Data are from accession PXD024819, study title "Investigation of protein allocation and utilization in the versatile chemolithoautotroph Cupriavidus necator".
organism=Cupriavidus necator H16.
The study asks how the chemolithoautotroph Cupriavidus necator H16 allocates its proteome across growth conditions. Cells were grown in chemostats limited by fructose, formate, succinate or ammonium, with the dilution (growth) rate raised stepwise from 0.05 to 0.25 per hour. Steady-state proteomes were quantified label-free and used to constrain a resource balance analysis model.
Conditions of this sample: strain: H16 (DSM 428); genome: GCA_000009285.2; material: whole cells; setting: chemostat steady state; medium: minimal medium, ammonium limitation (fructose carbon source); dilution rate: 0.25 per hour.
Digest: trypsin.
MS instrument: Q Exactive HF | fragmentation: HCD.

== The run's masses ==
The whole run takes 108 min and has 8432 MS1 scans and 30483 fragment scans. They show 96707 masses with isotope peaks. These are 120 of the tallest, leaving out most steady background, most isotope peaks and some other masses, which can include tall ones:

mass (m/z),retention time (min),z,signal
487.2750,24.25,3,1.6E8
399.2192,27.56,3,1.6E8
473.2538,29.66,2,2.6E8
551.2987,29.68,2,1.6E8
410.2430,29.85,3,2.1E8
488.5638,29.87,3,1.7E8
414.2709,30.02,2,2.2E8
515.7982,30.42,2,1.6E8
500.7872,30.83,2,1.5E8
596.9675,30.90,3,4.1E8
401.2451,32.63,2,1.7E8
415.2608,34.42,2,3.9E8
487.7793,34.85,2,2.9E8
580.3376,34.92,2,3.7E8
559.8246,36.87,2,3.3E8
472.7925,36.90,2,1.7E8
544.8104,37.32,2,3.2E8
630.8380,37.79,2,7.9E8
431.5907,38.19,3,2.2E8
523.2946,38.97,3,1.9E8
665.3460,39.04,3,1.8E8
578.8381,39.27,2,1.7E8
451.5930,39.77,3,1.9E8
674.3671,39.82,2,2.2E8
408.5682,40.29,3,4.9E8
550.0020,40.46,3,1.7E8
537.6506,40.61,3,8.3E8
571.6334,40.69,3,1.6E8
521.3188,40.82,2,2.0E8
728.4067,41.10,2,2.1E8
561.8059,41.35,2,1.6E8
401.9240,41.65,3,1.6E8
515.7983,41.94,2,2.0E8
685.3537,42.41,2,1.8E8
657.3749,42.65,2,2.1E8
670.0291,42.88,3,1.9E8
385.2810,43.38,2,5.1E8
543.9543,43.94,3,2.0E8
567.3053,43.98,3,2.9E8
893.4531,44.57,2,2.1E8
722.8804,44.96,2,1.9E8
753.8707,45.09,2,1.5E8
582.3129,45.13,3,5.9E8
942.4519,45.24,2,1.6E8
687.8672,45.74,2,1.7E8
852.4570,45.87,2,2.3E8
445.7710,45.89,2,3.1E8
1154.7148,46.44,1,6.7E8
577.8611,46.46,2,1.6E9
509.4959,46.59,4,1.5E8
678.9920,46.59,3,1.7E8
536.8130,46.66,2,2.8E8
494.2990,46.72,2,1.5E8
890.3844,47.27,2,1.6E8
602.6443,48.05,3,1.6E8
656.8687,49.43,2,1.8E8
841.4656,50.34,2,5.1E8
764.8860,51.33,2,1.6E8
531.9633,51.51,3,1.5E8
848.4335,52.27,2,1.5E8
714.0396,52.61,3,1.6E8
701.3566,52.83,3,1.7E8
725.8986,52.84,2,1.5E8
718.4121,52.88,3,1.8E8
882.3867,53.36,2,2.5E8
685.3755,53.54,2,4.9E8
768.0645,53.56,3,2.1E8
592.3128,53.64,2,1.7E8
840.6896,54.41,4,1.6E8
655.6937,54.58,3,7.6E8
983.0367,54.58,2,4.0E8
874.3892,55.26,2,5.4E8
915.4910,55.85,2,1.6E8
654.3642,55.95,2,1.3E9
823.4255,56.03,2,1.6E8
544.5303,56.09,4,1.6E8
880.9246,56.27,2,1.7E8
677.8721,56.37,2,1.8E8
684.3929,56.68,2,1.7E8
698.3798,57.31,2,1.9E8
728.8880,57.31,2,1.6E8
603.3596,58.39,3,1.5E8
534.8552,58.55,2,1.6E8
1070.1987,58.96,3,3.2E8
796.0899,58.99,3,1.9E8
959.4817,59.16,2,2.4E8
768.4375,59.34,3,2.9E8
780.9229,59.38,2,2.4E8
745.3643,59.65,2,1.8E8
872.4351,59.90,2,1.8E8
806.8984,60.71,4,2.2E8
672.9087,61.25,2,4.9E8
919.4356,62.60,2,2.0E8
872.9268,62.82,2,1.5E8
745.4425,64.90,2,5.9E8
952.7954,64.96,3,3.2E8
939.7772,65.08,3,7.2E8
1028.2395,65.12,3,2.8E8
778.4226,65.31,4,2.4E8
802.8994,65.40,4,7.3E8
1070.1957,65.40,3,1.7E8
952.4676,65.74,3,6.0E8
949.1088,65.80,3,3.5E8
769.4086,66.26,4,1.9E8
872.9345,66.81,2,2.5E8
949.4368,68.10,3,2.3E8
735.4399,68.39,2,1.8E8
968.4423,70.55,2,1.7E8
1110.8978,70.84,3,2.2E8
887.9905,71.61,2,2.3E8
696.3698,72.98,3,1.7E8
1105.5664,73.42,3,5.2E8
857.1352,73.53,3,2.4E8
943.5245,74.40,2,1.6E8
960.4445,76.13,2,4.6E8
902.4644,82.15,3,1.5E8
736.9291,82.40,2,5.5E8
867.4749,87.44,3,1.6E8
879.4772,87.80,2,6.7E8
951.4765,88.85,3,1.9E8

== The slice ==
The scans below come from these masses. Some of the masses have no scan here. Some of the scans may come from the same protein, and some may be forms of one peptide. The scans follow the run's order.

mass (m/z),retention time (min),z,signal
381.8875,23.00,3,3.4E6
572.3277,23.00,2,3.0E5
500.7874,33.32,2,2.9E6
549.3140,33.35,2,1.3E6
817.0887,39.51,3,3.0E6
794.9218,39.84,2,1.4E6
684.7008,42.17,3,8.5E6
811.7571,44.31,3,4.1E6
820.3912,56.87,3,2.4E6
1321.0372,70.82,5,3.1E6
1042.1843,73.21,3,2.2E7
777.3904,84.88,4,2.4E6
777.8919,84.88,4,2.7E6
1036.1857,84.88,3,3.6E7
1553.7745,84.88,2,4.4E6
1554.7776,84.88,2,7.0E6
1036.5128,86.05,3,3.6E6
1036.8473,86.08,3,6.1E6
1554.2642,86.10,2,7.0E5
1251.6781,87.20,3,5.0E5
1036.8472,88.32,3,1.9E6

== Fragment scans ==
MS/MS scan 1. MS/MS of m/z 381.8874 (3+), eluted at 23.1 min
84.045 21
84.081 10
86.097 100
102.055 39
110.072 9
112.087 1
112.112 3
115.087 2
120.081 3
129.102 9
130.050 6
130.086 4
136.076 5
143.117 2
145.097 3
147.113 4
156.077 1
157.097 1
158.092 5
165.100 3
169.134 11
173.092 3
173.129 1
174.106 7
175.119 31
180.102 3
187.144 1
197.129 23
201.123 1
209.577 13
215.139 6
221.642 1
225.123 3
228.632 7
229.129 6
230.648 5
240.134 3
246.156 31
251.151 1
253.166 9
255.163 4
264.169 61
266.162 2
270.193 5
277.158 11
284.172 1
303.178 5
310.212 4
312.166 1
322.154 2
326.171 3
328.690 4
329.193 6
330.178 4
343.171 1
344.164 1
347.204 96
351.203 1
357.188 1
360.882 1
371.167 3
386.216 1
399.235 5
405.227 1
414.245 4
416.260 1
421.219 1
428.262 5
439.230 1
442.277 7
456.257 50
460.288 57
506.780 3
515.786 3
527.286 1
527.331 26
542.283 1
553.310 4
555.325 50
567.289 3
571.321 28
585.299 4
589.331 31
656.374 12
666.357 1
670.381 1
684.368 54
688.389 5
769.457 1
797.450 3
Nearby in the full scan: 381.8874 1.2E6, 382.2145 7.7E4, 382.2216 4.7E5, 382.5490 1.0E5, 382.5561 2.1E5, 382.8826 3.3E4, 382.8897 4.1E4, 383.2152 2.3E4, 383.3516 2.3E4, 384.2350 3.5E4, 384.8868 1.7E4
Call: LREGVELTAR
Estimated confidence: confident, 99%
Identified fragments: 84.045 imm(E-H2O), 86.097 imm(L/I), 102.055 imm(E), 112.087 imm(R-NH3), 129.102 internal GV-CO, 145.097 internal TA-CO, 157.097 internal GV, 158.092 y1-NH3+, 165.100 y3-H2O++, 173.092 internal TA, 174.106 y3++, 175.119 y1+, 187.144 internal LT-CO, 197.129 internal LT-H2O, 215.139 internal LT, 221.642 y4-H2O++, 228.632 b4++, 229.129 y2-NH3+, 230.648 y4++, 246.156 y2+, 253.166 b2-NH3+, 270.193 b2+, 329.193 y3-H2O+, 330.178 y3-NH3+, 343.171 internal REG, 347.204 y3+, 399.235 b3+, 428.262 a4+, 439.230 b4-NH3+, 442.277 y4-H2O+, 456.257 b4+, 460.288 y4+, 506.780 y9-H2O++, 515.786 y9++, 527.331 a5+, 555.325 b5+, 571.321 y5-H2O+, 589.331 y5+, 656.374 a6+, 666.357 b6-H2O+, 684.368 b6+, 769.457 a7+, 797.450 b7+

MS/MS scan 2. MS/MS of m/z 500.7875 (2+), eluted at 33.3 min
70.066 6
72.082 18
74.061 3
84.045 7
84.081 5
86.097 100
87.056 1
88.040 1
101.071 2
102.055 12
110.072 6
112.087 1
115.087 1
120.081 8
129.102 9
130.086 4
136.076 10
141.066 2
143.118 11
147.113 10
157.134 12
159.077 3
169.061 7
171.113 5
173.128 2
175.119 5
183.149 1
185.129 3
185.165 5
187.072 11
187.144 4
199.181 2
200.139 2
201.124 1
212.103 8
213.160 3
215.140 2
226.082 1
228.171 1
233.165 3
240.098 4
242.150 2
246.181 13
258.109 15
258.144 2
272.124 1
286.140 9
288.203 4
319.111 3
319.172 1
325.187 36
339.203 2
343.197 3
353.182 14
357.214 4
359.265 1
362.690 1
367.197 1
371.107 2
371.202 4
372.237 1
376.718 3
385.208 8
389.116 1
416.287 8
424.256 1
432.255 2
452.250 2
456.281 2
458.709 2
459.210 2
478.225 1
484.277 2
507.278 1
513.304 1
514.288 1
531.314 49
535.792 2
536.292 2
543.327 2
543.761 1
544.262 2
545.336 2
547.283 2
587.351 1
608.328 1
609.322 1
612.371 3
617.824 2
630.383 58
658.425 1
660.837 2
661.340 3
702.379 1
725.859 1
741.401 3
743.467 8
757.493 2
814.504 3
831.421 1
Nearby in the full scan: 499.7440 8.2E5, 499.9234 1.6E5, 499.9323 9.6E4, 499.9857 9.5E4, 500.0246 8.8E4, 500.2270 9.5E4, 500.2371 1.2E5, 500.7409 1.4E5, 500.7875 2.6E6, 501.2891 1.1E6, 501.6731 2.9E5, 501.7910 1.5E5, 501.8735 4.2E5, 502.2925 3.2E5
Call: EQIVEAIAK
Estimated confidence: fairly confident, 95%
Identified fragments: 72.082 imm(V), 84.045 imm(E-H2O), 84.081 imm(K-NH3), 86.097 imm(L/I), 101.071 imm(Q), 102.055 a1+, 129.102 y1-H2O+, 130.086 y1-NH3+, 147.113 y1+, 157.134 internal AI-CO, 185.129 internal AI, 185.165 internal IV-CO, 200.139 y2-H2O+, 201.124 y2-NH3+, 213.160 internal IV, 240.098 b2-H2O+, 242.150 internal QI, 258.109 b2+, 343.197 a3+, 353.182 b3-H2O+, 372.237 y7++, 385.208 internal EAIA, 452.250 b4-H2O+, 513.304 y5-H2O+, 514.288 y5-NH3+, 531.314 y5+, 612.371 y6-H2O+, 630.383 y6+, 743.467 y7+

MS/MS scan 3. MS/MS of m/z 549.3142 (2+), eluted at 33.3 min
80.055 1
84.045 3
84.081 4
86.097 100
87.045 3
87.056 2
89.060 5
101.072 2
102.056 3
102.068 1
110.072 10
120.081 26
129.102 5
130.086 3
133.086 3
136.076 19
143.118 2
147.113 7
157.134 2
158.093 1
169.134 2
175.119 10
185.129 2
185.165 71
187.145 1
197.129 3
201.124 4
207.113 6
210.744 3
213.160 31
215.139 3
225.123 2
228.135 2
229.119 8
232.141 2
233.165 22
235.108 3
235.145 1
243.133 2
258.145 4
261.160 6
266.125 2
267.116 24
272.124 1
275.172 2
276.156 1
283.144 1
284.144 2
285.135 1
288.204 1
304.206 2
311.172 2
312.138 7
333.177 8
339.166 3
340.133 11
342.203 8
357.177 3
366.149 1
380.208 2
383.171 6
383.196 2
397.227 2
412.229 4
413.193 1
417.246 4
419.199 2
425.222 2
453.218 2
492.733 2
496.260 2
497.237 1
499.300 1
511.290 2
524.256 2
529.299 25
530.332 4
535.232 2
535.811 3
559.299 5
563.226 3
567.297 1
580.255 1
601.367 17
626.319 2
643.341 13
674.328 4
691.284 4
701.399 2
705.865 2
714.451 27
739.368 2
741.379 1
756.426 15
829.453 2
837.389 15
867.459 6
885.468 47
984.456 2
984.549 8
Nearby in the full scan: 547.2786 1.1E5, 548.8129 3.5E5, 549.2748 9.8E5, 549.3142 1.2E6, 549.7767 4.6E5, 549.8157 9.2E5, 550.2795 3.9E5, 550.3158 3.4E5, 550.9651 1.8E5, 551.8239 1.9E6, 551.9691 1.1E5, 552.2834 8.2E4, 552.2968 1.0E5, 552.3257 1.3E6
Call: IVELNPVGEK
Estimated confidence: confident, 99%
Identified fragments: 84.045 imm(E-H2O), 84.081 imm(K-NH3), 86.097 imm(L/I), 87.056 imm(N), 102.056 imm(E), 129.102 y1-H2O+, 130.086 y1-NH3+, 147.113 y1+, 169.134 internal PV-CO, 185.165 a2+, 197.129 internal PV, 201.124 internal VE-CO, 213.160 b2+, 215.139 internal EL-CO, 225.123 internal EL-H2O, 228.135 internal LN, 229.119 internal VE, 243.133 internal EL, 258.145 y2-H2O+, 276.156 y2+, 311.172 internal NPV, 333.177 y3+, 339.166 internal ELN-H2O, 342.203 b3+, 357.177 internal ELN, 383.196 internal PVGE, 511.290 y5-H2O+, 529.299 y5+, 626.319 y6-NH3+, 643.341 y6+, 756.426 y7+, 867.459 y8-H2O+, 885.468 y8+

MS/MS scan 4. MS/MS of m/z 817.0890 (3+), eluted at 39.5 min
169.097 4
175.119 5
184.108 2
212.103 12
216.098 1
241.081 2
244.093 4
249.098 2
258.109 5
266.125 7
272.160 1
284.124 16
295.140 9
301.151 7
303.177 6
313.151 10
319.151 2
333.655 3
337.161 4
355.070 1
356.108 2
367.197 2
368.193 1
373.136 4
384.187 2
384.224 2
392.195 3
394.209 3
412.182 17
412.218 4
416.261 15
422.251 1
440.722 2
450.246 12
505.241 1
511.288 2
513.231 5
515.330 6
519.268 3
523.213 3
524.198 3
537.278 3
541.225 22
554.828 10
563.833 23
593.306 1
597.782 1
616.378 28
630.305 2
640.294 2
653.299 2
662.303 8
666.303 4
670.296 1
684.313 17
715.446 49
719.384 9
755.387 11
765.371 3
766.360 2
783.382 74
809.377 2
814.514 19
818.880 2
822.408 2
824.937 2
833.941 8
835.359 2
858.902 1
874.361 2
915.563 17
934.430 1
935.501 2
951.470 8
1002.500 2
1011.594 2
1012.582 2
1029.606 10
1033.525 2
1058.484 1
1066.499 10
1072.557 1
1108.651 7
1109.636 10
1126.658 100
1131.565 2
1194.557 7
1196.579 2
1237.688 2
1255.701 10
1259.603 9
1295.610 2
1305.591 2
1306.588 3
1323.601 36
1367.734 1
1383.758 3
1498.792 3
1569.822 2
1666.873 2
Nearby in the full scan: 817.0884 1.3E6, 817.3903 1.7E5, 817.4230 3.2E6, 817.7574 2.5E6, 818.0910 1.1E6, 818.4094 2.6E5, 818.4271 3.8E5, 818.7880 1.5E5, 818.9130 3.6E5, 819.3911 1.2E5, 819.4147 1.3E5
Call: HQAISM[+15.9949]VPADQEPNTVVTVLQR
Estimated confidence: confident, 99%
Identified fragments: 169.097 internal PA, 175.119 y1+, 184.108 internal PN-CO, 212.103 internal PN, 216.098 internal NT, 244.093 internal DQ, 249.098 b2-NH3+, 258.109 internal QE, 266.125 b2+, 272.160 internal AIS, 284.124 internal PAD, 295.140 internal PNT-H2O, 303.177 y2+, 313.151 internal PNT, 319.151 b3-H2O+, 333.655 b6-H2O++, 337.161 b3+, 373.136 internal DQE, 392.195 b7++, 412.182 internal PADQ, 412.218 internal PNTV, 416.261 y3+, 422.251 a4+, 440.722 b8++, 450.246 b4+, 511.288 internal PNTVV, 515.330 y4+, 519.268 b5-H2O+, 537.278 b5+, 541.225 internal PADQE, 554.828 y10-H2O++, 563.833 y10++, 597.782 b11++, 616.378 y5+, 653.299 b12-H2O++, 662.303 b12++, 666.303 b6-H2O+, 684.313 b6+, 715.446 y6+, 719.384 b7-CH4SO+, 755.387 a7+, 765.371 b7-H2O+, 766.360 b7-NH3+, 783.382 b7+, 809.377 b15-H2O++, 814.514 y7+, 824.937 y15-H2O++, 833.941 y15++, 858.902 b16-H2O++, 915.563 y8+, 951.470 b9+, 1002.500 b10-CH4SO+, 1011.594 y9-H2O+, 1012.582 y9-NH3+, 1029.606 y9+, 1066.499 b10+, 1108.651 y10-H2O+, 1109.636 y10-NH3+, 1126.658 y10+, 1194.557 b11+, 1237.688 y11-H2O+, 1255.701 y11+, 1259.603 b12-CH4SO+, 1295.610 a12+, 1305.591 b12-H2O+, 1306.588 b12-H2O+ iso1, 1323.601 b12+, 1383.758 y12+, 1498.792 y13+, 1569.822 y14+, 1666.873 y15+

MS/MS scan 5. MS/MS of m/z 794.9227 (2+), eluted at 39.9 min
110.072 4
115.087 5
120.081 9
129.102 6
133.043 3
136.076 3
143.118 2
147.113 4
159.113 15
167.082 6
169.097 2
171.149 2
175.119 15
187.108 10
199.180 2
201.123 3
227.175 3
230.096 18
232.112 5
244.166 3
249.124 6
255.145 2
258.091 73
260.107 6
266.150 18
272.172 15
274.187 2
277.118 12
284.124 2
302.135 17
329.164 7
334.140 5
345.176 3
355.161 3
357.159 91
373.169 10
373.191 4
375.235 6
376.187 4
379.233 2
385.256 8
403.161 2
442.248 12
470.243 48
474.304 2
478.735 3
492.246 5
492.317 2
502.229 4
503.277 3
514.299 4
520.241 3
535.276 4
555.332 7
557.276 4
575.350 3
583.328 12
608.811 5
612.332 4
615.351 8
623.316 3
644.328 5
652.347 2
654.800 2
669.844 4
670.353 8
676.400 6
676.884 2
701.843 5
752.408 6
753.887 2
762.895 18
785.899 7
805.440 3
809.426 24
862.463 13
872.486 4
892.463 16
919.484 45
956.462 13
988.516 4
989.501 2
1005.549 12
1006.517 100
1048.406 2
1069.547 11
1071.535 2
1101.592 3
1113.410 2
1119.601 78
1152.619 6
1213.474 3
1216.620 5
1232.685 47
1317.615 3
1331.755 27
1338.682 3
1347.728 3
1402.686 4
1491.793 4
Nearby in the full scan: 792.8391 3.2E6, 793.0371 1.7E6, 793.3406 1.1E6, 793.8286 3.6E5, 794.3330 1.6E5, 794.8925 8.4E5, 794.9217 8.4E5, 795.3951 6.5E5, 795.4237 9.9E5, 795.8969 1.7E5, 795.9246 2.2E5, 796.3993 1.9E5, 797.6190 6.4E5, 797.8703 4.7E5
Call: PC[+57.0215]VILSGGETTVTVR
Estimated confidence: fairly confident, 90%
Also possible: PC[+57.0215]VLLSGGETTVTVR (doubtful, 5%)
The I/L forms fit the peaks equally well.
Identified fragments, assuming the first: 133.043 imm(C(cam)), 175.119 y1+, 199.180 internal IL-CO, 201.123 internal LS, 227.175 internal IL, 230.096 a2+, 232.112 internal C[+57.0215]V-CO, 258.091 b2+, 260.107 internal C[+57.0215]V, 274.187 y2+, 329.164 a3+, 357.159 b3+, 373.191 internal C[+57.0215]VI, 375.235 y3+, 442.248 a4+, 470.243 b4+, 474.304 y4+, 555.332 a5+, 575.350 y5+, 583.328 b5+, 652.347 b6-H2O+, 670.353 b6+, 676.400 y6+, 805.440 y7+, 862.463 y8+, 919.484 y9+, 1006.517 y10+, 1101.592 y11-H2O+, 1119.601 y11+, 1232.685 y12+, 1331.755 y13+, 1491.793 y14+

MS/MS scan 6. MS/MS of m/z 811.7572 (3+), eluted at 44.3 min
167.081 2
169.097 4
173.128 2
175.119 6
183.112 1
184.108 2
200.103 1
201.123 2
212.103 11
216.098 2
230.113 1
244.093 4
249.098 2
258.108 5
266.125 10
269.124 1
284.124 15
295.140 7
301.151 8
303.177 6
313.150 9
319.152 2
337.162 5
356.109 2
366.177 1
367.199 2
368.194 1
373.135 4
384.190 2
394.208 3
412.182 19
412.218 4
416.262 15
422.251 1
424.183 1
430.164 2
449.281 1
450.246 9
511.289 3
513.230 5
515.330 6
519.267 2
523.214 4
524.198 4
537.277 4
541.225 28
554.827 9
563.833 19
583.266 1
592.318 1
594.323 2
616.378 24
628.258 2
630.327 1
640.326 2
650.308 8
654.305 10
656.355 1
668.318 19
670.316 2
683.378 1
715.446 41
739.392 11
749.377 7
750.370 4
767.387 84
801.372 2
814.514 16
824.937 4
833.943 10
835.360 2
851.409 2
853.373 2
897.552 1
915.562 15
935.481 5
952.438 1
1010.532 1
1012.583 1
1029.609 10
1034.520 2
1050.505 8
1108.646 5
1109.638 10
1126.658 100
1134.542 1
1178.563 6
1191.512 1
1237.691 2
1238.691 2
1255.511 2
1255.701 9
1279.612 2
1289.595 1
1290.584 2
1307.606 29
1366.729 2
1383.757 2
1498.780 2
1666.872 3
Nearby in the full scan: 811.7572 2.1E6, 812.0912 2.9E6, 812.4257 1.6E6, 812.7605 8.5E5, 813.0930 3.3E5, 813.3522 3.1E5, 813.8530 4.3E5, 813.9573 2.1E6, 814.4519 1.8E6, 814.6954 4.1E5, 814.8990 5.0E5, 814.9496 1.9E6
Compared with scan 4, this peptide measures about 16.00 Da lighter. Shared peaks include scan 4's y9+, y10+, y10++, y11+, y12+, y13+, y15+ and y15++. Moved by the same mass: that scan's b6+ to 668.318, b7+ to 767.387, b9+ to 935.481, b10+ to 1050.505, b11+ to 1178.563.
Call: HQAISMVPADQEPNTVVTVLQR
Estimated confidence: confident, 99%
Identified fragments: 169.097 internal PA, 173.128 internal IS-CO, 175.119 y1+, 183.112 internal IS-H2O, 184.108 internal PN-CO, 200.103 internal QA, 201.123 internal IS, 212.103 internal PN, 216.098 internal NT, 230.113 internal QE-CO, 244.093 internal DQ, 249.098 b2-NH3+, 258.108 internal QE, 266.125 b2+, 284.124 internal PAD, 295.140 internal PNT-H2O, 303.177 y2+, 313.150 internal PNT, 319.152 b3-H2O+, 337.162 b3+, 373.135 internal DQE, 412.182 internal PADQ, 412.218 internal PNTV, 416.262 y3+, 422.251 a4+, 449.281 y8-H2O++, 450.246 b4+, 511.289 internal PNTVV, 515.330 y4+, 519.267 b5-H2O+, 537.277 b5+, 541.225 internal PADQE, 554.827 y10-H2O++, 563.833 y10++, 616.378 y5+, 640.326 a6+, 650.308 b6-H2O+, 654.305 b12++, 668.318 b6+, 683.378 y12-H2O++, 715.446 y6+, 739.392 a7+, 749.377 b7-H2O+, 767.387 b7+, 801.372 b15-H2O++, 814.514 y7+, 824.937 y15-H2O++, 833.943 y15++, 897.552 y8-H2O+, 915.562 y8+, 935.481 b9+, 1012.583 y9-NH3+, 1029.609 y9+, 1050.505 b10+, 1108.646 y10-H2O+, 1109.638 y10-NH3+, 1126.658 y10+, 1178.563 b11+, 1237.691 y11-H2O+, 1238.691 y11-H2O+ iso1, 1255.701 y11+, 1279.612 a12+, 1289.595 b12-H2O+, 1290.584 b12-NH3+, 1307.606 b12+, 1366.729 y12-NH3+, 1383.757 y12+, 1498.780 y13+, 1666.872 y15+

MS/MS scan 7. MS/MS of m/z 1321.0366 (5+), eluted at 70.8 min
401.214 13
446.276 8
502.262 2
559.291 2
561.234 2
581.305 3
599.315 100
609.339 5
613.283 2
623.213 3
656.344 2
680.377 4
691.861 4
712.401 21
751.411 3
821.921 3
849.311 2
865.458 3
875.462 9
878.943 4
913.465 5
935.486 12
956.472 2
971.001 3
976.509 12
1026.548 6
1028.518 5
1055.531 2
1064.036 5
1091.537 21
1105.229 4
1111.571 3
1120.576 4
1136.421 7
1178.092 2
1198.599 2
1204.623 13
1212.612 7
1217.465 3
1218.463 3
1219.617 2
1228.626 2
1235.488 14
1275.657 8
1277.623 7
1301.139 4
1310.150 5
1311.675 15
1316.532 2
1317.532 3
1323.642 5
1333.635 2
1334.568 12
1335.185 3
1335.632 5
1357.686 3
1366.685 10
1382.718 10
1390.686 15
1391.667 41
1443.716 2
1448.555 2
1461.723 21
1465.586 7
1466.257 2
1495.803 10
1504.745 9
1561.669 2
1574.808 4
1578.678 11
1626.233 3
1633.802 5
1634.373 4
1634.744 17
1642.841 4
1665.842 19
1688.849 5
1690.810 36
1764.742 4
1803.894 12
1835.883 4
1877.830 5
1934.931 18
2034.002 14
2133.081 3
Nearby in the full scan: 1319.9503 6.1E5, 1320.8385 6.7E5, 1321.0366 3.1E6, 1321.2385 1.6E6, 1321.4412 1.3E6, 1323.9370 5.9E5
Call: no peptide assigned

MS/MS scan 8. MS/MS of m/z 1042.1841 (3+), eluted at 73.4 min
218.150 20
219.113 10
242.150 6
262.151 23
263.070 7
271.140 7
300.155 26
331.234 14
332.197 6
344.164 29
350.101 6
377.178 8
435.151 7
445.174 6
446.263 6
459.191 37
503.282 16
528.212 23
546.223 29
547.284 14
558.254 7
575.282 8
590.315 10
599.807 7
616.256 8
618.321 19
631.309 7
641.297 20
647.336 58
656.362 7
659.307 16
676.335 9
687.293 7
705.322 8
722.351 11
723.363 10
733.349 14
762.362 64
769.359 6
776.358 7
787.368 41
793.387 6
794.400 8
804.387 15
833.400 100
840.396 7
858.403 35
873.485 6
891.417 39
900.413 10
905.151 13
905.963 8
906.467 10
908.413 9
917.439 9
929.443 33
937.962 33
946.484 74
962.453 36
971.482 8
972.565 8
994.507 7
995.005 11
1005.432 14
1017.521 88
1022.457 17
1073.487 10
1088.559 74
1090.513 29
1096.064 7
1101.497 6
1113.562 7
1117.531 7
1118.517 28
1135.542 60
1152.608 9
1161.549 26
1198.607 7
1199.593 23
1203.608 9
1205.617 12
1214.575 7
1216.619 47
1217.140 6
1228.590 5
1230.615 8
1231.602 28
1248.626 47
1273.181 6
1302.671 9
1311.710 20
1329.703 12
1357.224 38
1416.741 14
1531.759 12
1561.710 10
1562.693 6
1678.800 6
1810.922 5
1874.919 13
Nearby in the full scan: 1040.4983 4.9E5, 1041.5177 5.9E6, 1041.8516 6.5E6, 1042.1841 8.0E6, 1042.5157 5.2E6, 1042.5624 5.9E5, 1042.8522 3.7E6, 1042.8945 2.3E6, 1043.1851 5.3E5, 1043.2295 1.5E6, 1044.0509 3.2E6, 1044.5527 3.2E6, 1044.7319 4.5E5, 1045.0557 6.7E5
Call: FAIENFADNLLPVM[+15.9949]DSLQAALADGSGDIAK at M+2
Estimated confidence: confident, 99%
Identified fragments: 218.150 y2+, 219.113 b2+, 242.150 internal LQ, 263.070 internal M[+15.9949]D, 271.140 internal QAA, 300.155 internal LAD, 331.234 y3+, 332.197 b3+, 344.164 internal PVM[+15.9949], 350.101 internal M[+15.9949]DS, 446.263 y4+, 459.191 internal PVM[+15.9949]D, 503.282 y5+, 546.223 internal PVM[+15.9949]DS, 547.284 a5+, 558.254 b5-NH3+, 575.282 b5+, 590.315 y6+, 599.807 y13-H2O++, 647.336 y7+, 659.307 internal PVM[+15.9949]DSL, 705.322 b6-NH3+, 722.351 b6+, 762.362 y8+, 776.358 b7-NH3+, 793.387 b7+, 833.400 y9+, 905.963 y19-CH4SO++, 906.467 y19-CH4SO++ iso1, 908.413 b8+, 937.962 y19++, 946.484 y10+, 994.507 y20++, 995.005 y20++ iso1, 1005.432 b9-NH3+, 1017.521 y11+, 1022.457 b9+, 1088.559 y12+, 1117.531 b10-H2O+, 1118.517 b10-NH3+, 1135.542 b10+, 1198.607 y13-H2O+, 1199.593 y13-NH3+, 1216.619 y13+, 1230.615 b11-H2O+, 1231.602 b11-NH3+, 1248.626 b11+, 1329.703 y14+, 1416.741 y15+, 1531.759 y16+, 1678.800 y17+, 1810.922 y19-CH4SO+, 1874.919 y19+

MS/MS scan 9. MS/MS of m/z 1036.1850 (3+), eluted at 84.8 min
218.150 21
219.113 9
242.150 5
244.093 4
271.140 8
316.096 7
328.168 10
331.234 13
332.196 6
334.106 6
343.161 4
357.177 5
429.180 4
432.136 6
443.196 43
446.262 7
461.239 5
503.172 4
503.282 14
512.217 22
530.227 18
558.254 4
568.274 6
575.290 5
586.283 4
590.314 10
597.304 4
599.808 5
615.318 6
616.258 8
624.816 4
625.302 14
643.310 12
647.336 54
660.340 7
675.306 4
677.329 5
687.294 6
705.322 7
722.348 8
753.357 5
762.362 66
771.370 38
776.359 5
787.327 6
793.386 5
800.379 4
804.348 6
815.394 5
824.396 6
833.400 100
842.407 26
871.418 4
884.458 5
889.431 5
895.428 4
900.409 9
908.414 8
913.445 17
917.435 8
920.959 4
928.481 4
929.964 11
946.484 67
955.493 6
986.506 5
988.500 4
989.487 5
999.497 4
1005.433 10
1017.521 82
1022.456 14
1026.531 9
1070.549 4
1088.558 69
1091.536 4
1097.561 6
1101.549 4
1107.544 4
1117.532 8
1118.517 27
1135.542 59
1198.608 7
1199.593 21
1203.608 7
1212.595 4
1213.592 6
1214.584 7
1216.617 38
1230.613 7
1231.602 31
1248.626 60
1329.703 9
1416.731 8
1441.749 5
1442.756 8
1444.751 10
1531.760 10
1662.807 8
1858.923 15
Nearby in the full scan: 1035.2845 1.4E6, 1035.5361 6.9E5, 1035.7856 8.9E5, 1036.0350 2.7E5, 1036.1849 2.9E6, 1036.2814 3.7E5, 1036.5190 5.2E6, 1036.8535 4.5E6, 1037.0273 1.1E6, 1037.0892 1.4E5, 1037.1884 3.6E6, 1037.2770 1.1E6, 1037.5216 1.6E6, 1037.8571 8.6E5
Call: FAIENFADNLLPVMDSLQAALADGSGDIAK
Estimated confidence: confident, 99%
Identified fragments: 218.150 y2+, 219.113 b2+, 242.150 internal LQ, 244.093 internal EN, 271.140 internal QAA, 316.096 internal MDS-H2O, 328.168 internal PVM, 331.234 y3+, 332.196 b3+, 334.106 internal MDS, 343.161 internal DNL, 357.177 internal IEN, 443.196 internal PVMD, 446.262 y4+, 461.239 b4+, 503.282 y5+, 530.227 internal PVMDS, 558.254 b5-NH3+, 590.314 y6+, 599.808 y13-H2O++, 643.310 internal PVMDSL, 647.336 y7+, 705.322 b6-NH3+, 722.348 b6+, 762.362 y8+, 776.359 b7-NH3+, 793.386 b7+, 815.394 y9-H2O+, 833.400 y9+, 908.414 b8+, 920.959 y19-H2O++, 928.481 y10-H2O+, 929.964 y19++, 946.484 y10+, 986.506 y20++, 1005.433 b9-NH3+, 1017.521 y11+, 1022.456 b9+, 1070.549 y12-H2O+, 1088.558 y12+, 1107.544 a10+, 1117.532 b10-H2O+, 1118.517 b10-NH3+, 1135.542 b10+, 1198.608 y13-H2O+, 1199.593 y13-NH3+, 1216.617 y13+, 1230.613 b11-H2O+, 1231.602 b11-NH3+, 1248.626 b11+, 1329.703 y14+, 1416.731 y15+, 1444.751 b13+, 1531.760 y16+, 1662.807 y17+, 1858.923 y19+

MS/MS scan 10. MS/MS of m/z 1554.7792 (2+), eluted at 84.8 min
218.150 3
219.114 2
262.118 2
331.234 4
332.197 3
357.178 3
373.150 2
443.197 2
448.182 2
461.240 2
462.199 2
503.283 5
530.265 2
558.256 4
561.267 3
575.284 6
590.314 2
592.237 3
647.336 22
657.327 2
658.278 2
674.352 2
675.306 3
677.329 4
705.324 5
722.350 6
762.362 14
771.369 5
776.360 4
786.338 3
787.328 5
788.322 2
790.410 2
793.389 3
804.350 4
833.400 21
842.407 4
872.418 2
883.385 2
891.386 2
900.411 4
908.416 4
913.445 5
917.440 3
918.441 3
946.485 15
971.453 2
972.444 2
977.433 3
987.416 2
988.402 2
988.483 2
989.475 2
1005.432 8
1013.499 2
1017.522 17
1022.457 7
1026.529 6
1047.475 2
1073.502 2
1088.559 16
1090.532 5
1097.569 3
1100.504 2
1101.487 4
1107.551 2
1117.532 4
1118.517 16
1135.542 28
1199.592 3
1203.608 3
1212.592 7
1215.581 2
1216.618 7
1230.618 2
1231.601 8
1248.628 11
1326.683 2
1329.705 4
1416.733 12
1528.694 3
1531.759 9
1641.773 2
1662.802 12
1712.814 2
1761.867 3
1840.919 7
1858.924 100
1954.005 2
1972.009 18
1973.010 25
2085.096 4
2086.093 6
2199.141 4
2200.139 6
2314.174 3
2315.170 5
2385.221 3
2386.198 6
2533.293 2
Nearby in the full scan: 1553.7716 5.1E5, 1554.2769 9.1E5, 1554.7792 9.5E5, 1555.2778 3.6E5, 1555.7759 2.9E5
Call: FAIENFADNLLPVMDSLQAALADGSGDIAK at M+2
Estimated confidence: confident, 99%
Identified fragments: 218.150 y2+, 219.114 b2+, 262.118 internal NF, 331.234 y3+, 332.197 b3+, 357.178 internal IEN, 443.197 internal PVMD, 448.182 internal NFAD, 461.240 b4+, 462.199 internal ENFA, 503.283 y5+, 558.256 b5-NH3+, 575.284 b5+, 590.314 y6+, 647.336 y7+, 705.324 b6-NH3+, 722.350 b6+, 762.362 y8+, 776.360 b7-NH3+, 793.389 b7+, 833.400 y9+, 891.386 b8-NH3+, 908.416 b8+, 946.485 y10+, 1005.432 b9-NH3+, 1017.522 y11+, 1022.457 b9+, 1088.559 y12+, 1107.551 a10+, 1117.532 b10-H2O+, 1118.517 b10-NH3+, 1135.542 b10+, 1199.592 y13-NH3+, 1216.618 y13+, 1230.618 b11-H2O+, 1231.601 b11-NH3+, 1248.628 b11+, 1329.705 y14+, 1416.733 y15+, 1531.759 y16+, 1662.802 y17+, 1761.867 y18+, 1840.919 y19-H2O+, 1858.924 y19+, 1954.005 y20-H2O+, 1972.009 y20+, 1973.010 y20+ iso1, 2085.096 y21+, 2086.093 y21+ iso1, 2199.141 y22+, 2200.139 y22+ iso1, 2314.174 y23+, 2315.170 y23+ iso1

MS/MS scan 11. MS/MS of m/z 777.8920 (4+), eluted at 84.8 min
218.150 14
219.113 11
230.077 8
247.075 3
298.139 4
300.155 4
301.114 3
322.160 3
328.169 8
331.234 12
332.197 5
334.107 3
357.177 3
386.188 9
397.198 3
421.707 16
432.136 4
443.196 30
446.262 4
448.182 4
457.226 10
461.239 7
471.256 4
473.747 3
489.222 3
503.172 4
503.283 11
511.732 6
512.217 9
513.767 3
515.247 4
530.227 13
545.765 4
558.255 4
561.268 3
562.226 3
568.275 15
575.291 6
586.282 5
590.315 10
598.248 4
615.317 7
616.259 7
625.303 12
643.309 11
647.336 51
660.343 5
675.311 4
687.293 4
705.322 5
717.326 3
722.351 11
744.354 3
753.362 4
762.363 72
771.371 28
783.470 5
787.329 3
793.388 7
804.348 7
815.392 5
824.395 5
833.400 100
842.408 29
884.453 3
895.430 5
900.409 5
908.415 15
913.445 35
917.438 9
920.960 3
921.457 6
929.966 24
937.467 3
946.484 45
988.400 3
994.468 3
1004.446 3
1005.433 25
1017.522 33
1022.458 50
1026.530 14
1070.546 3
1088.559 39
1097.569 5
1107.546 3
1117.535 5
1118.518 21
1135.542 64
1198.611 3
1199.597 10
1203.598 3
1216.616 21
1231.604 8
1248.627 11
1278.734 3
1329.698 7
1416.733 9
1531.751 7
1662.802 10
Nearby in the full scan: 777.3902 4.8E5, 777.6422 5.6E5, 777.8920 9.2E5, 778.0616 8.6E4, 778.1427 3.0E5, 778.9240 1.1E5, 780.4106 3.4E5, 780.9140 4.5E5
Call: FAIENFADNLLPVMDSLQAALADGSGDIAK at M+2
Estimated confidence: confident, 99%
Identified fragments: 218.150 y2+, 219.113 b2+, 230.077 internal DN, 247.075 internal MD, 300.155 internal LAD, 301.114 internal ADN, 328.169 internal PVM, 331.234 y3+, 332.197 b3+, 334.107 internal MDS, 357.177 internal IEN, 443.196 internal PVMD, 446.262 y4+, 448.182 internal NFAD, 461.239 b4+, 473.747 y10++, 503.283 y5+, 530.227 internal PVMDS, 558.255 b5-NH3+, 590.315 y6+, 643.309 internal PVMDSL, 647.336 y7+, 705.322 b6-NH3+, 722.351 b6+, 744.354 y8-H2O+, 762.363 y8+, 793.388 b7+, 815.392 y9-H2O+, 833.400 y9+, 908.415 b8+, 920.960 y19-H2O++, 921.457 y19-NH3++, 929.966 y19++, 946.484 y10+, 994.468 a9+, 1004.446 b9-H2O+, 1005.433 b9-NH3+, 1017.522 y11+, 1022.458 b9+, 1070.546 y12-H2O+, 1088.559 y12+, 1107.546 a10+, 1117.535 b10-H2O+, 1118.518 b10-NH3+, 1135.542 b10+, 1198.611 y13-H2O+, 1199.597 y13-NH3+, 1216.616 y13+, 1231.604 b11-NH3+, 1248.627 b11+, 1329.698 y14+, 1416.733 y15+, 1531.751 y16+, 1662.802 y17+

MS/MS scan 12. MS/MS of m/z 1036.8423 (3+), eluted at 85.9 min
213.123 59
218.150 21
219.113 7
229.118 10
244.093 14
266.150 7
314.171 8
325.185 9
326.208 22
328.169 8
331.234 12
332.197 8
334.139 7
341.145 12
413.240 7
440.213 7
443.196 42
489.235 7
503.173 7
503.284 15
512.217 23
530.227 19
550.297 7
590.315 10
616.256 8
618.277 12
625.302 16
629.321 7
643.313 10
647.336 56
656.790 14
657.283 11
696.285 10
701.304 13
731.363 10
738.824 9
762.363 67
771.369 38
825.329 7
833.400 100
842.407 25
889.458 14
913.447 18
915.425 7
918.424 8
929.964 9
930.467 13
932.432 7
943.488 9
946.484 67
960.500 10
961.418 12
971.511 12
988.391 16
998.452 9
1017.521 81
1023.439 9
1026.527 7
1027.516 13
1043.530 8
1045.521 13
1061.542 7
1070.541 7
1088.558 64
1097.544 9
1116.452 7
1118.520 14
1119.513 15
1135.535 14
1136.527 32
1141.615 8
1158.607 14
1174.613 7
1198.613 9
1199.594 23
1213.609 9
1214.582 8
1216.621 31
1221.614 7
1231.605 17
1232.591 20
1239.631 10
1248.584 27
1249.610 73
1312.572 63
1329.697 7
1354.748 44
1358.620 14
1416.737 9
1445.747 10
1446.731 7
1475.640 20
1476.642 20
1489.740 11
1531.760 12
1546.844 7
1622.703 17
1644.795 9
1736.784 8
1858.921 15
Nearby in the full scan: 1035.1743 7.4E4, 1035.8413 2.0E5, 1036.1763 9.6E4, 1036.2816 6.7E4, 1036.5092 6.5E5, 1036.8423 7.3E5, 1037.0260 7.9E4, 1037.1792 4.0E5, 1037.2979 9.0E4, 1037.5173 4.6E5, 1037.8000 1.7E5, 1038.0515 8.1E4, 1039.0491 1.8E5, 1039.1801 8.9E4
Call: FAIEN[+0.9840]FADNLLPVMDSLQAALADGSGDIAK at M+1
Estimated confidence: tentative, 45%
Also possible: FAIENFADN[+0.9840]LLPVMDSLQAALADGSGDIAK at M+1 (tentative, 40%)
Identified fragments, assuming the first: 218.150 y2+, 219.113 b2+, 229.118 internal DI, 244.093 internal ADG, 314.171 internal AIE, 328.169 internal PVM, 331.234 y3+, 332.197 b3+, 334.139 internal N[+0.9840]FA, 443.196 internal PVMD, 503.284 y5+, 530.227 internal PVMDS, 590.315 y6+, 629.321 y7-H2O+, 643.313 internal PVMDSL, 647.336 y7+, 762.363 y8+, 833.400 y9+, 929.964 y19++, 930.467 y19++ iso1, 946.484 y10+, 1017.521 y11+, 1023.439 b9+, 1070.541 y12-H2O+, 1088.558 y12+, 1118.520 b10-H2O+, 1136.527 b10+, 1198.613 y13-H2O+, 1199.594 y13-NH3+, 1216.621 y13+, 1221.614 a11+, 1231.605 b11-H2O+, 1232.591 b11-NH3+, 1249.610 b11+, 1329.697 y14+, 1416.737 y15+, 1531.760 y16+, 1644.795 y17-H2O+, 1858.921 y19+

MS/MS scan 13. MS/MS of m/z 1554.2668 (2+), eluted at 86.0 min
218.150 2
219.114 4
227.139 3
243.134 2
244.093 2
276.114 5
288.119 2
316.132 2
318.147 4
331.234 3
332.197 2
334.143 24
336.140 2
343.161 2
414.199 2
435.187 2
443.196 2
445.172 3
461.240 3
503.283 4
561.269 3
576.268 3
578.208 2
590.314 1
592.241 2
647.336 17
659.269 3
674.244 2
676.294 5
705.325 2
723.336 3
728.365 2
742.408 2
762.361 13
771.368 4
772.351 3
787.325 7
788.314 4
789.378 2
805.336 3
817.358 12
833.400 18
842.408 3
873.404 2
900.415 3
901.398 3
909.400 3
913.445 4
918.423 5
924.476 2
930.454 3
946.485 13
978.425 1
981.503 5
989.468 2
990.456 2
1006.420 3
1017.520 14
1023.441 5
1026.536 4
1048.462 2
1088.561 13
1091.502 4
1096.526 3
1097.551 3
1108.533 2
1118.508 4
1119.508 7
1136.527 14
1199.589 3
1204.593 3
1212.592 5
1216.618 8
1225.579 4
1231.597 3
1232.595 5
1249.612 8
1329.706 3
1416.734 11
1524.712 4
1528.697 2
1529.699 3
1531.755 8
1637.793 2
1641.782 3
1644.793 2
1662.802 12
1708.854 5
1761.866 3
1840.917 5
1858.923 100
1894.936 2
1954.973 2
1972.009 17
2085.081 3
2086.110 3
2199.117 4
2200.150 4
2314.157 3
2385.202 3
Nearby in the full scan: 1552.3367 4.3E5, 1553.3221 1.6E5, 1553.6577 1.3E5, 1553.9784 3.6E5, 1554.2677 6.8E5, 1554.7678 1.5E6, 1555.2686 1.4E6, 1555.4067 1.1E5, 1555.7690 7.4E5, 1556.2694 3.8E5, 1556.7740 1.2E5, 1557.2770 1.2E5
Compared with scan 9, this peptide measures about 0.99 Da heavier. Shared peaks include scan 9's y11+, y12+, y13+, y14+, y15+, y16+, y17+ and y19+. Shifted by that mass: scan 9's b6+ to 723.336, b8+ to 909.400, b9+ to 1023.441, b10+ to 1136.527, b11+ to 1249.612.
Call: FAIEN[+0.9840]FADNLLPVMDSLQAALADGSGDIAK
Estimated confidence: confident, 99%
Identified fragments: 218.150 y2+, 219.114 b2+, 243.134 internal IE, 244.093 internal ADG, 331.234 y3+, 332.197 b3+, 334.143 internal N[+0.9840]FA, 343.161 internal DNL, 414.199 internal ADNL, 443.196 internal PVMD, 461.240 b4+, 503.283 y5+, 576.268 b5+, 590.314 y6+, 647.336 y7+, 705.325 b6-H2O+, 723.336 b6+, 762.361 y8+, 833.400 y9+, 909.400 b8+, 946.485 y10+, 1006.420 b9-NH3+, 1017.520 y11+, 1023.441 b9+, 1088.561 y12+, 1108.533 a10+, 1118.508 b10-H2O+, 1119.508 b10-NH3+, 1136.527 b10+, 1199.589 y13-NH3+, 1216.618 y13+, 1231.597 b11-H2O+, 1232.595 b11-NH3+, 1249.612 b11+, 1329.706 y14+, 1416.734 y15+, 1531.755 y16+, 1644.793 y17-H2O+, 1662.802 y17+, 1761.866 y18+, 1840.917 y19-H2O+, 1858.923 y19+, 1954.973 y20-NH3+, 1972.009 y20+, 2085.081 y21+, 2199.117 y22+, 2314.157 y23+, 2385.202 y24+

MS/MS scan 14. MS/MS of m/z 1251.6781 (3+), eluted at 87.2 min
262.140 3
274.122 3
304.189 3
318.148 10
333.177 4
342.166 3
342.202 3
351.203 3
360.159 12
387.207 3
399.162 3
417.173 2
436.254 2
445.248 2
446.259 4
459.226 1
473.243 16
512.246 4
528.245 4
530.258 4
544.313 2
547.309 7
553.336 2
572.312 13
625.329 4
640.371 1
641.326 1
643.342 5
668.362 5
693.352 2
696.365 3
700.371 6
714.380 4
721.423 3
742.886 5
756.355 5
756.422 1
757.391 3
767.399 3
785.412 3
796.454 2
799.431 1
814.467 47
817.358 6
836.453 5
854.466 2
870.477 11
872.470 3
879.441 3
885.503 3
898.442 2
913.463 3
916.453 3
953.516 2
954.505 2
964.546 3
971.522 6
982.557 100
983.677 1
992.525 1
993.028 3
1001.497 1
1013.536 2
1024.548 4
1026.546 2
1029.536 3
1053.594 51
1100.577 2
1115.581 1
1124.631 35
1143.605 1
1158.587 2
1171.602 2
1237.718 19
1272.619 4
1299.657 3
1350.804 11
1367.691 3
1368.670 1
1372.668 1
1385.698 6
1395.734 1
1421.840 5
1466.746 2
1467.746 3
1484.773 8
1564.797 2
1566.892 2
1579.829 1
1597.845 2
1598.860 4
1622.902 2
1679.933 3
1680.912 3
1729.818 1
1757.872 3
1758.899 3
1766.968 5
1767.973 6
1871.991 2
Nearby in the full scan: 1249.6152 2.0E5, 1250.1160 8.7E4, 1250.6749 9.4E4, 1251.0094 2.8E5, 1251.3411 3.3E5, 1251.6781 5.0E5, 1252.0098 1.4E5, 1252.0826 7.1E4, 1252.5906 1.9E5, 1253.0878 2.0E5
Call: MVELVQGLTADDLVLC[+57.0215]LISGGGSALLAAPAPGLTLADK at M+3
Estimated confidence: confident, 99%
Identified fragments: 262.140 y2+, 274.122 internal LC[+57.0215], 333.177 y3+, 342.202 internal VEL, 360.159 b3+, 387.207 internal LC[+57.0215]L, 436.254 internal PAPGL, 445.248 a4+, 446.259 y4+, 473.243 b4+, 544.313 a5+, 547.309 y5+, 553.336 internal PGLTLA, 572.312 b5+, 700.371 b6+, 757.391 b7+, 796.454 y8-H2O+, 814.467 y8+, 870.477 b8+, 885.503 y9+, 953.516 b9-H2O+, 954.505 b9-NH3+, 964.546 y10-H2O+, 971.522 b9+, 982.557 y10+, 1024.548 b10-H2O+, 1053.594 y11+, 1124.631 y12+, 1237.718 y13+, 1272.619 b12+, 1350.804 y14+, 1367.691 b13-H2O+, 1368.670 b13-NH3+, 1385.698 b13+, 1421.840 y15+, 1466.746 b14-H2O+, 1467.746 b14-NH3+, 1484.773 b14+, 1579.829 b15-H2O+, 1597.845 b15+, 1598.860 b15+ iso1, 1622.902 y18+, 1679.933 y19+, 1757.872 b16+, 1766.968 y20+, 1767.973 y20+ iso1

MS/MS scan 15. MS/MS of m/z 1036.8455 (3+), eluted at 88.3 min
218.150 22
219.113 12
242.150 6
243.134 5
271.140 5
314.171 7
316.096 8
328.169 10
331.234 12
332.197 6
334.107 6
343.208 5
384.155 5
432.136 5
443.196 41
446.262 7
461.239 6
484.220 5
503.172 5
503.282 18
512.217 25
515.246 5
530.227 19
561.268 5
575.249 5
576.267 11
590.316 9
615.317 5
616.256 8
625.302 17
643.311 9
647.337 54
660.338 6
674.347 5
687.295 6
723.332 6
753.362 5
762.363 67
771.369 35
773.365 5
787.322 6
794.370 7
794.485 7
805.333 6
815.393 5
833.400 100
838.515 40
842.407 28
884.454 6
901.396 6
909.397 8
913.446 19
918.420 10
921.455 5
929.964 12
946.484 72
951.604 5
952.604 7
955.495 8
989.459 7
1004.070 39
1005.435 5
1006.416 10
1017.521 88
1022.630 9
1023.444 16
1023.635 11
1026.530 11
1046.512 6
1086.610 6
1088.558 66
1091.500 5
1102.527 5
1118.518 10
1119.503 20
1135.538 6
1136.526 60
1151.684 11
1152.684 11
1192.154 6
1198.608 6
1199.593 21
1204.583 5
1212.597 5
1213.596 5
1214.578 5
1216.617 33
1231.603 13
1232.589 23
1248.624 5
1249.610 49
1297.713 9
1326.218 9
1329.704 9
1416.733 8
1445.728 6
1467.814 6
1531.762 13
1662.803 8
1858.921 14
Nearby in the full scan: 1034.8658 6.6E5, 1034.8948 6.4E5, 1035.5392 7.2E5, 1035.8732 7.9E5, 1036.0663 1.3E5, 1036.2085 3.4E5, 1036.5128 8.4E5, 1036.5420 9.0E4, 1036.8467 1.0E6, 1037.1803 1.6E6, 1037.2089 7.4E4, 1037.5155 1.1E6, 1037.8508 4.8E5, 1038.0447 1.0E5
Call: FAIEN[+0.9840]FADNLLPVMDSLQAALADGSGDIAK at M+1
Estimated confidence: fairly confident, 90%
Identified fragments: 218.150 y2+, 219.113 b2+, 242.150 internal LQ, 243.134 internal IE, 271.140 internal QAA, 314.171 internal AIE, 316.096 internal MDS-H2O, 328.169 internal PVM, 331.234 y3+, 332.197 b3+, 334.107 internal MDS, 443.196 internal PVMD, 446.262 y4+, 461.239 b4+, 503.282 y5+, 530.227 internal PVMDS, 576.267 b5+, 590.316 y6+, 643.311 internal PVMDSL, 647.337 y7+, 723.332 b6+, 762.363 y8+, 794.370 b7+, 815.393 y9-H2O+, 833.400 y9+, 909.397 b8+, 921.455 y19-NH3++, 929.964 y19++, 946.484 y10+, 1005.435 b9-H2O+, 1006.416 b9-NH3+, 1017.521 y11+, 1023.444 b9+, 1088.558 y12+, 1118.518 b10-H2O+, 1119.503 b10-NH3+, 1136.526 b10+, 1198.608 y13-H2O+, 1199.593 y13-NH3+, 1216.617 y13+, 1231.603 b11-H2O+, 1232.589 b11-NH3+, 1249.610 b11+, 1329.704 y14+, 1416.733 y15+, 1445.728 b13+, 1531.762 y16+, 1662.803 y17+, 1858.921 y19+

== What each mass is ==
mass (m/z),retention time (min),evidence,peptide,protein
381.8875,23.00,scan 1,LREGVELTAR,grpE
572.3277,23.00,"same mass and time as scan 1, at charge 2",LREGVELTAR,grpE
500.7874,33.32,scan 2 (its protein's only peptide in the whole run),EQIVEAIAK,"Transcriptional regulator, GntR-family (Q0K4G0) (rests on one peptide)"
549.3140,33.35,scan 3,IVELNPVGEK,grpE
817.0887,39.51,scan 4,HQAISM[+15.9949]VPADQEPNTVVTVLQR,grpE
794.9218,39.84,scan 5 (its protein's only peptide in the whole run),PC[+57.0215]VILSGGETTVTVR,ttuD1 (rests on one peptide)
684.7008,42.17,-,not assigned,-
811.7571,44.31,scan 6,HQAISMVPADQEPNTVVTVLQR,grpE
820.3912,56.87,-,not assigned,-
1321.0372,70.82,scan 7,not assigned,-
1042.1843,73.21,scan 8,FAIENFADNLLPVM[+15.9949]DSLQAALADGSGDIAK at M+2,grpE
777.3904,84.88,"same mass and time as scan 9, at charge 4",FAIENFADNLLPVMDSLQAALADGSGDIAK,grpE
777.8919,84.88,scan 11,FAIENFADNLLPVMDSLQAALADGSGDIAK at M+2,grpE
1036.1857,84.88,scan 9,FAIENFADNLLPVMDSLQAALADGSGDIAK,grpE
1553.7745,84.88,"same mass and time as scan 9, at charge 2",FAIENFADNLLPVMDSLQAALADGSGDIAK,grpE
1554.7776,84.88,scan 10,FAIENFADNLLPVMDSLQAALADGSGDIAK at M+2,grpE
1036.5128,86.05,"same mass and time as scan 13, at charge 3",FAIEN[+0.9840]FADNLLPVMDSLQAALADGSGDIAK,grpE
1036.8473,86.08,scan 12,FAIEN[+0.9840]FADNLLPVMDSLQAALADGSGDIAK at M+1 (uncertain),grpE
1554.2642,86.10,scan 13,FAIEN[+0.9840]FADNLLPVMDSLQAALADGSGDIAK,grpE
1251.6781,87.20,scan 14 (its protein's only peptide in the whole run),MVELVQGLTADDLVLC[+57.0215]LISGGGSALLAAPAPGLTLADK at M+3,ttuD1 (rests on one peptide)
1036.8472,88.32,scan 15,FAIEN[+0.9840]FADNLLPVMDSLQAALADGSGDIAK at M+1,grpE

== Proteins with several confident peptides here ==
- Scans 1, 3, 4, 6, 8, 9, 10, 11, 12, 13 and 15: 4 peptides of Protein GrpE (grpE, Q0KCJ3). These scans cover residues 80-119, 130-139 and 145-166 of its 186 residues.
- Scans 5 and 14: 2 peptides of Glycerate kinase (ttuD1, Q0K5R2). These scans cover residues 120-157 and 327-341 of its 440 residues.